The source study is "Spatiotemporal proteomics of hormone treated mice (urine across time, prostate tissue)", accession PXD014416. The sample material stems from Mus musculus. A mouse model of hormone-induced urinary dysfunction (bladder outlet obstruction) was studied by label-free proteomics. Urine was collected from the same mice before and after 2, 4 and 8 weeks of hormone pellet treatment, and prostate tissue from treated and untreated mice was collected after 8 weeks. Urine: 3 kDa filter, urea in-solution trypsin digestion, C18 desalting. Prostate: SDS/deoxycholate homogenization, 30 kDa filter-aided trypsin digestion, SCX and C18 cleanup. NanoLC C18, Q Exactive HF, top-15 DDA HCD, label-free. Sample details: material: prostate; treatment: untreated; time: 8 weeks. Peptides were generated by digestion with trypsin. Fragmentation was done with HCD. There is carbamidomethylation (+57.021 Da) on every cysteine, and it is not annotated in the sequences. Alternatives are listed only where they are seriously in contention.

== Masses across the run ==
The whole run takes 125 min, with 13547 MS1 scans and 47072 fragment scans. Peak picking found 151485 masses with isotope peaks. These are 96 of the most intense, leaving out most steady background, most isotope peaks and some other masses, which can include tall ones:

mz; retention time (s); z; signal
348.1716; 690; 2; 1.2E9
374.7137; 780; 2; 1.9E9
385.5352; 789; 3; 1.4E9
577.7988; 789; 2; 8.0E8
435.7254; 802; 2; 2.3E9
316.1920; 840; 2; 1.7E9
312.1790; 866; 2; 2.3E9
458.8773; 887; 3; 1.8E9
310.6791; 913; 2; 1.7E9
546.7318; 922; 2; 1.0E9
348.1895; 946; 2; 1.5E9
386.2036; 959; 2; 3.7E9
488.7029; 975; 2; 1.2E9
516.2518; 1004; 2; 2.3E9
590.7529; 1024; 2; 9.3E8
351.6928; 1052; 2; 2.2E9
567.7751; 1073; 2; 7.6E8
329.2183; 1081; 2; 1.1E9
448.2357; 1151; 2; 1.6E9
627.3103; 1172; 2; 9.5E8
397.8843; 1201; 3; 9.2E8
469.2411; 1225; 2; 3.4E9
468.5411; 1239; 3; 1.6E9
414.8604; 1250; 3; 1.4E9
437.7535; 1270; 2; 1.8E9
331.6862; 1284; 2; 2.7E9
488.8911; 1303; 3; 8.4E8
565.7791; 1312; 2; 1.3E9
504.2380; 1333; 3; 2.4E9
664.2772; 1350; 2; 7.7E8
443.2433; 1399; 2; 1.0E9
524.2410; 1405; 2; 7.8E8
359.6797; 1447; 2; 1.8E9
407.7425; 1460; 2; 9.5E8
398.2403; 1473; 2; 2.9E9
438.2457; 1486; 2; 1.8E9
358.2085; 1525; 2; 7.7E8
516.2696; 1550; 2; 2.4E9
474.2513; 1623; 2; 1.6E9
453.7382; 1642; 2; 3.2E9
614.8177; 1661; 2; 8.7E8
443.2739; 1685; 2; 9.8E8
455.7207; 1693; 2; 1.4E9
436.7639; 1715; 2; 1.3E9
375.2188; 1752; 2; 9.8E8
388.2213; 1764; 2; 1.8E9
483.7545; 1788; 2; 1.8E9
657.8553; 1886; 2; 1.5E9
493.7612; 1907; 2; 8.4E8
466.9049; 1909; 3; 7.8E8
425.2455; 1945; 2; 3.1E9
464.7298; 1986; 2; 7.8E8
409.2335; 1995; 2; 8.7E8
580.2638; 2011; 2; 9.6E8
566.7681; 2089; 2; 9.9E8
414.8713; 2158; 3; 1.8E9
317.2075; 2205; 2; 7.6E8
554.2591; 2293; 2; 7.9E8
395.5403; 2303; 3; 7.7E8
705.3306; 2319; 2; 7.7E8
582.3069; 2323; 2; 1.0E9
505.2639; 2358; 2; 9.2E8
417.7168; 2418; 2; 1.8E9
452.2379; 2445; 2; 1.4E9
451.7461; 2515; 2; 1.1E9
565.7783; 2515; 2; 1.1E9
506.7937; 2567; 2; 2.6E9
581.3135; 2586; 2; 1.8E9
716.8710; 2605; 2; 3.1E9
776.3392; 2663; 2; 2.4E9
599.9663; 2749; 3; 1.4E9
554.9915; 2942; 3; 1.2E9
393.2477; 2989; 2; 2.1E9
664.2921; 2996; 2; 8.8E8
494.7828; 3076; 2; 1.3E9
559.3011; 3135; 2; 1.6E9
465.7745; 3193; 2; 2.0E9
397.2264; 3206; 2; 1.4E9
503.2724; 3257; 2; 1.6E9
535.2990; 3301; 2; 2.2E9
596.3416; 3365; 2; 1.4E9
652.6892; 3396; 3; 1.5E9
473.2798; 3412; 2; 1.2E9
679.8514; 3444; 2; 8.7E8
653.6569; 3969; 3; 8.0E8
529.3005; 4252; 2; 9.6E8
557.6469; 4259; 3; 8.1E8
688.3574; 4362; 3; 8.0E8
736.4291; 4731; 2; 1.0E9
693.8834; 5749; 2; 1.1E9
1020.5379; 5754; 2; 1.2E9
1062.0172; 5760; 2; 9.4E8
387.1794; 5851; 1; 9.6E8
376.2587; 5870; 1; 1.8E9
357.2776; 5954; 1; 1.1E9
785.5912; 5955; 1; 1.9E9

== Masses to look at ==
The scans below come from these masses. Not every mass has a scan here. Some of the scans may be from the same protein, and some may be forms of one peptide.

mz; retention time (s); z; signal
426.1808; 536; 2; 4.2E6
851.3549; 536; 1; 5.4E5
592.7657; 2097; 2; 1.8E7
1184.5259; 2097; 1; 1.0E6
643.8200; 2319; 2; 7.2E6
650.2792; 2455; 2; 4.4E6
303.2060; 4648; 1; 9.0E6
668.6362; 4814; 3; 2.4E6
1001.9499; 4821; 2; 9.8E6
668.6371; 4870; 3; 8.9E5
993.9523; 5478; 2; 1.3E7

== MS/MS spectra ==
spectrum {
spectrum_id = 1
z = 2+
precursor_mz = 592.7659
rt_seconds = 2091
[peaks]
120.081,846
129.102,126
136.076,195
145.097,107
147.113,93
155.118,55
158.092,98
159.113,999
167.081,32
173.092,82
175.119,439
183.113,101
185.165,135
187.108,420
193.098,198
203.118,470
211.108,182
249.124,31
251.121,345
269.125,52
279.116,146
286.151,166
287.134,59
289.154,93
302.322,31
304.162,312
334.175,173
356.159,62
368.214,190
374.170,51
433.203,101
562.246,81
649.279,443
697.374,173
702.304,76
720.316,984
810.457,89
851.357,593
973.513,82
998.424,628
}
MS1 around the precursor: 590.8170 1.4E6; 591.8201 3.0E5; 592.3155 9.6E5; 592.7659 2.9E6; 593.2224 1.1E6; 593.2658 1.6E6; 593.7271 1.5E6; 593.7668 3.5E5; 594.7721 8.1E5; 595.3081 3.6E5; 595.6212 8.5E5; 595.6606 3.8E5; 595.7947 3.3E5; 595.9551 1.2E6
Labelled peaks: {"y1+ +R": 175.119, "y2+ +E": 304.162, "y3+ +E": 433.203, "y4+ +E": 562.246, "y5+ +S": 649.279, "y6+ +A": 720.316, "y7+ +M": 851.357, "y8+ +F": 998.424, "b2+ +SV": 187.108, "b3+ +F": 334.175, "y1-NH3+": 158.092, "y2-H2O+": 286.151, "y2-NH3+": 287.134, "y6-H2O+": 702.304, "a2+": 159.113, "internal-FM-CO": 251.121, "internal-FM": 279.116, "imm F": 120.081}
Candidate peptides: {"SVFMASEEER": "very high"}

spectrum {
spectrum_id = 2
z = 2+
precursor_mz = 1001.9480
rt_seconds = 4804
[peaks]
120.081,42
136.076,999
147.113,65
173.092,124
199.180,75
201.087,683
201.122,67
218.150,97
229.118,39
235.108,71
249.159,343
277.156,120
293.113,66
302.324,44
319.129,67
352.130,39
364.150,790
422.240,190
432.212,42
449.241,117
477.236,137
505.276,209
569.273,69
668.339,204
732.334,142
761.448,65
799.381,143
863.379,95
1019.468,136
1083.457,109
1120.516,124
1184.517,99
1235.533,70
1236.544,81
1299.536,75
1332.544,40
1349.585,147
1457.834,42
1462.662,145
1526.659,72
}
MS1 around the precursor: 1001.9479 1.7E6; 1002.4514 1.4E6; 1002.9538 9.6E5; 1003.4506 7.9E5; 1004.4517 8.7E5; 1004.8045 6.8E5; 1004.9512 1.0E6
Labelled peaks: {"y1+ +K": 147.113, "y2+ +A": 218.150, "y4+ +GF": 422.240, "y5+ +M(ox)": 569.273, "y6+ +Y": 732.334, "y7+ +M": 863.379, "y9+ +GY": 1083.457, "y10+ +T": 1184.517, "y11+ +D": 1299.536, "y13+ +LN": 1526.659, "b2+ +AE": 201.087, "b3+ +Y": 364.150, "b4+ +I": 477.236, "y2-NH3+": 201.122, "y5-CH4SO+": 505.276, "y6-CH4SO+": 668.339, "y7-CH4SO+": 799.381, "y9-CH4SO+": 1019.468, "y10-CH4SO+": 1120.516, "y11-CH4SO+": 1235.533, "y12-CH4SO+": 1349.585, "y13-CH4SO+": 1462.662, "a2+": 173.092, "a4+": 449.241, "internal-YI-CO": 249.159, "internal-YI": 277.156, "internal-EY": 293.113, "internal-GYM": 352.130, "imm F": 120.081, "imm Y": 136.076, "y11-CH4SO+ M+1": 1236.544}
Candidate peptides: {"AEYILNDTGYMYM(ox)GFAK": "very high"}

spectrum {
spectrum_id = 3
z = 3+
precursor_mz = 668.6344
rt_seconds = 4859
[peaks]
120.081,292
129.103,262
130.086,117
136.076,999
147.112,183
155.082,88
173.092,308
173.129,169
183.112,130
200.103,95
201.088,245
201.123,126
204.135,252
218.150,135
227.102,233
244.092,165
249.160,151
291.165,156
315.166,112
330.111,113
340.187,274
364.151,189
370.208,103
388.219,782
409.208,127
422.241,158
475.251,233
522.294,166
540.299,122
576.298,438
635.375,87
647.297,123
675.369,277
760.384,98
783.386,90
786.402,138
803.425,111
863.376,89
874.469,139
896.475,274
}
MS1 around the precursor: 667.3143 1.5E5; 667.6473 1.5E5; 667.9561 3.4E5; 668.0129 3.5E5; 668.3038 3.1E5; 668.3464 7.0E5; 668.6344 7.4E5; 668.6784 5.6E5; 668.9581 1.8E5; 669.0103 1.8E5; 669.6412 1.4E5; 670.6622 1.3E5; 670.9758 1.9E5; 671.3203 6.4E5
Labelled peaks: {"y1+ +K": 147.112, "y2+ +A": 218.150, "y3++ +F": 183.112, "y4+ +G": 422.241, "y7+ +M(ox)YM": 863.376, "b2+ +AE": 201.088, "b3+ +Y": 364.151, "y1-H2O+": 129.103, "y1-NH3+": 130.086, "y2-NH3+": 201.123, "a2+": 173.092, "imm F": 120.081, "imm Y": 136.076}
Candidate peptides: {"AEYILNDTGYM(ox)YMGFAK isolated at M+1": "low", "AEYILNDTGYMYM(ox)GFAK isolated at M+1": "low"}

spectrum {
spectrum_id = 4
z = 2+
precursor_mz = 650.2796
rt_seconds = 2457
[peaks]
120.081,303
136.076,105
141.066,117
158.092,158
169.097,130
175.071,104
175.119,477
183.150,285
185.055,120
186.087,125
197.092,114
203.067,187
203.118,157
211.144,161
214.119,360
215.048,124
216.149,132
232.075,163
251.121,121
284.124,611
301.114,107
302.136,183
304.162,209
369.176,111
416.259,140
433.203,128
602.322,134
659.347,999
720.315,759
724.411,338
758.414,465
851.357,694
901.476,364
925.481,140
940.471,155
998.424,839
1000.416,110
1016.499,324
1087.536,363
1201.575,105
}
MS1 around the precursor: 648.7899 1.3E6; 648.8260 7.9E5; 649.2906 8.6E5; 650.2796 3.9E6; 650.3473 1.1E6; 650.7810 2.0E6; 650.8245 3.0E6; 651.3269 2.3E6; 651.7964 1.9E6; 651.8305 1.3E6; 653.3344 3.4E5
Compared with scan 1, this peptide measures about 115.03 Da heavier. The peaks in common include scan 1's y1+, y2+, y3+, y6+, y7+ and y8+. Shifted by that mass: scan 1's b2+ to 302.136 (b3+ here).
Labelled peaks: {"y1+ +R": 175.119, "y2+ +E": 304.162, "y3+ +E": 433.203, "y6+ +ASE": 720.315, "y7+ +M": 851.357, "y8+ +F": 998.424, "b2+ +DS": 203.067, "b3+ +V": 302.136, "y1-NH3+": 158.092, "b2-H2O+": 185.055, "b3-H2O+": 284.124, "a2+": 175.071, "imm F": 120.081}
Candidate peptides: {"DSVFMASEEER": "very high"}

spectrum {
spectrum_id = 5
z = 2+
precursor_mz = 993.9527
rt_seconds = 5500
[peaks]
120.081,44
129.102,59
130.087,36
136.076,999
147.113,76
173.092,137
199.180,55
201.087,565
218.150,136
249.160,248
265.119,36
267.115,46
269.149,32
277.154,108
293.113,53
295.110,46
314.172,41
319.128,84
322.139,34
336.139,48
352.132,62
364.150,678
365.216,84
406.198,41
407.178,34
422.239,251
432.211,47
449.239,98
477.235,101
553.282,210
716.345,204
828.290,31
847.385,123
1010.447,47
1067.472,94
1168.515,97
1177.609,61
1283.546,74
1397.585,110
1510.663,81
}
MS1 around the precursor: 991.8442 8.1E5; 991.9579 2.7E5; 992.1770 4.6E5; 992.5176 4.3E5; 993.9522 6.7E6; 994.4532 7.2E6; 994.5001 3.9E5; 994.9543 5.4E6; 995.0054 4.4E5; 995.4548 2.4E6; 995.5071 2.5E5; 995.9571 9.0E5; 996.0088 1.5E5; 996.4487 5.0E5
Against scan 2, this peptide measures about 15.99 Da lighter. Recurring here: that scan's b2+, b3+, b4+, y1+, y2+ and y4+. Shifted by that mass: scan 2's y5+ to 553.282, y6+ to 716.345, y7+ to 847.385, y9+ to 1067.472, y10+ to 1168.515.
Labelled peaks: {"y1+ +K": 147.113, "y2+ +A": 218.150, "y3+ +F": 365.216, "y4+ +G": 422.239, "y5+ +M": 553.282, "y6+ +Y": 716.345, "y7+ +M": 847.385, "y8+ +Y": 1010.447, "y9+ +G": 1067.472, "y10+ +T": 1168.515, "y11+ +D": 1283.546, "y12+ +N": 1397.585, "y13+ +L": 1510.663, "b2+ +AE": 201.087, "b3+ +Y": 364.150, "b4+ +I": 477.235, "y1-H2O+": 129.102, "y1-NH3+": 130.087, "a2+": 173.092, "a4+": 449.239, "internal-YI-CO": 249.160, "internal-EY-CO": 265.119, "internal-YM-CO": 267.115, "internal-YI": 277.154, "internal-EY": 293.113, "internal-YM": 295.110, "internal-TGY": 322.139, "internal-MGF": 336.139, "internal-GYM": 352.132, "internal-EYI": 406.198, "internal-MGFA": 407.178, "imm F": 120.081, "imm Y": 136.076}
Candidate peptides: {"AEYILNDTGYMYMGFAK": "very high"}

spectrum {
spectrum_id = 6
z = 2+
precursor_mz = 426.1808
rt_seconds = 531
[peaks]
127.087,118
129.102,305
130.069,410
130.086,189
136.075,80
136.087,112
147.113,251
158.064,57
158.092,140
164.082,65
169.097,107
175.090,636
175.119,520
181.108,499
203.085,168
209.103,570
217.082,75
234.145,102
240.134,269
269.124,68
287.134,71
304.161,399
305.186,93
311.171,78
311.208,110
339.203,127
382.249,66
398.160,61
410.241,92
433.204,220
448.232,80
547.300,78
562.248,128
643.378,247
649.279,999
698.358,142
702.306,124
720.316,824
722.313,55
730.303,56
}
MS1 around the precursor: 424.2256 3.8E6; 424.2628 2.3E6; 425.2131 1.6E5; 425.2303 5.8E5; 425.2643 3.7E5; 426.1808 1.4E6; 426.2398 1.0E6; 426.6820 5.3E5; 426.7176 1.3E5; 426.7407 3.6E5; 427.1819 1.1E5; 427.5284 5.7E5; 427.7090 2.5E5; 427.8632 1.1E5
Relative to scan 1, the neutral mass is about 333.17 Da lighter. The peaks in common include scan 1's y1+, y2+, y3+, y4+, y5+ and y6+.
Labelled peaks: {"y1+ +R": 175.119, "y2+ +E": 304.161, "y3+ +E": 433.204, "y4+ +E": 562.248, "y5+ +S": 649.279, "y6+ +A": 720.316, "b2+ +MA": 203.085, "y1-NH3+": 158.092, "y2-NH3+": 287.134, "y6-H2O+": 702.306, "a2+": 175.090, "internal-SE": 217.082}
Candidate peptides: {"MASEEER": "very high"}

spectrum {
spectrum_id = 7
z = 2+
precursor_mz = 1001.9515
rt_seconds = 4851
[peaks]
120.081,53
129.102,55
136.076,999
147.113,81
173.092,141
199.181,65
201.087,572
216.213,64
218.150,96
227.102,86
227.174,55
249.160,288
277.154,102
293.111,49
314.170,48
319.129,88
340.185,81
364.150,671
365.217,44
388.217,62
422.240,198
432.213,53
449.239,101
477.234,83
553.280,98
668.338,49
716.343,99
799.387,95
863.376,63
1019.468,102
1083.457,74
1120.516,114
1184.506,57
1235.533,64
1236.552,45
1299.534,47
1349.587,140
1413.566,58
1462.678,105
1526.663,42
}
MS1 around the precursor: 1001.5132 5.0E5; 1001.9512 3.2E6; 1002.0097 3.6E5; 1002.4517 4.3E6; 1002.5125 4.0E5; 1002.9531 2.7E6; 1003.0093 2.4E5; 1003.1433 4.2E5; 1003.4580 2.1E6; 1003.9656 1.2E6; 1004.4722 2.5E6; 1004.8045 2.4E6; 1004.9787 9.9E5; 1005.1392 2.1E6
The same precursor as scan 2. A modification may sit on another residue here, which would move the fragments between the two sites. Recurring here: that scan's y1+, y2+, y4+, y7+, y9+, y10+, y11+ and y13+.
Labelled peaks: {"y1+ +K": 147.113, "y2+ +A": 218.150, "y3+ +F": 365.217, "y4+ +G": 422.240, "y5+ +M": 553.280, "y6+ +Y": 716.343, "y7+ +M(ox)": 863.376, "y9+ +GY": 1083.457, "y10+ +T": 1184.506, "y11+ +D": 1299.534, "y12+ +N": 1413.566, "y13+ +L": 1526.663, "b2+ +AE": 201.087, "b3+ +Y": 364.150, "b4+ +I": 477.234, "y1-H2O+": 129.102, "y9-CH4SO+": 1019.468, "y10-CH4SO+": 1120.516, "y11-CH4SO+": 1235.533, "y12-CH4SO+": 1349.587, "a2+": 173.092, "a4+": 449.239, "internal-IL-CO": 199.181, "internal-IL": 227.174, "internal-YI-CO": 249.160, "internal-YI": 277.154, "internal-EY": 293.111, "imm F": 120.081, "imm Y": 136.076}
Candidate peptides: {"AEYILNDTGYM(ox)YMGFAK": "very high"}

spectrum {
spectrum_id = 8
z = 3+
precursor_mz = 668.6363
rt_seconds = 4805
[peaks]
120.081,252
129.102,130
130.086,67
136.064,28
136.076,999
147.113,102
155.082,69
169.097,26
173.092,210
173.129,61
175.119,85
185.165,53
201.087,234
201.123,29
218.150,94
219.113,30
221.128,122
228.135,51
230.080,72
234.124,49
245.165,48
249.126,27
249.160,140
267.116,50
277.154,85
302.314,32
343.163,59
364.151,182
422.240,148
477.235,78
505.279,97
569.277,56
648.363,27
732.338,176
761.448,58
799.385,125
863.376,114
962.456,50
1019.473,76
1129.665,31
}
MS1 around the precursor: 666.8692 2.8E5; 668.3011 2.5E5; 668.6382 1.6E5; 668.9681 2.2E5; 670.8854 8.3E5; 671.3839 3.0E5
Labelled peaks: {"y1+ +K": 147.113, "y2+ +A": 218.150, "y4+ +GF": 422.240, "y5+ +M(ox)": 569.277, "y6+ +Y": 732.338, "y7+ +M": 863.376, "b2+ +AE": 201.087, "b3+ +Y": 364.151, "b4+ +I": 477.235, "y1-H2O+": 129.102, "y1-NH3+": 130.086, "y2-NH3+": 201.123, "y5-CH4SO+": 505.279, "y7-CH4SO+": 799.385, "y9-CH4SO+": 1019.473, "a2+": 173.092, "internal-FA": 219.113, "internal-LN": 228.135, "internal-ND": 230.080, "internal-YI-CO": 249.160, "internal-YI": 277.154, "internal-LND": 343.163, "imm F": 120.081, "imm Y": 136.076}
Candidate peptides: {"AEYILNDTGYMYM(ox)GFAK isolated at M+1": "very high"}

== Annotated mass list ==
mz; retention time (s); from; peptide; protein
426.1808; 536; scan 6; MASEEER; Tgm4
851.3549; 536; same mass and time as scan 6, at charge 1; MASEEER; Tgm4
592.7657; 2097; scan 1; SVFMASEEER; Tgm4
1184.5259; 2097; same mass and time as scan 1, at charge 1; SVFMASEEER; Tgm4
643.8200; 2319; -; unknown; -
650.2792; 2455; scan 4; DSVFMASEEER; Tgm4
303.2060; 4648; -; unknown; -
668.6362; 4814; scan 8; AEYILNDTGYMYM(ox)GFAK isolated at M+1; Tgm4
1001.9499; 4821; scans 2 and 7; AEYILNDTGYMYM(ox)GFAK; Tgm4
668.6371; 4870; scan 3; AEYILNDTGYM(ox)YMGFAK isolated at M+1 (site uncertain); Tgm4
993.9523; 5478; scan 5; AEYILNDTGYMYMGFAK; Tgm4

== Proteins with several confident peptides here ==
- Scans 1, 2, 3, 4, 5, 6, 7 and 8: 4 peptides of Protein-glutamine gamma-glutamyltransferase 4 (Tgm4, Q8BZH1). These scans cover residues 135-162 of its 670 residues.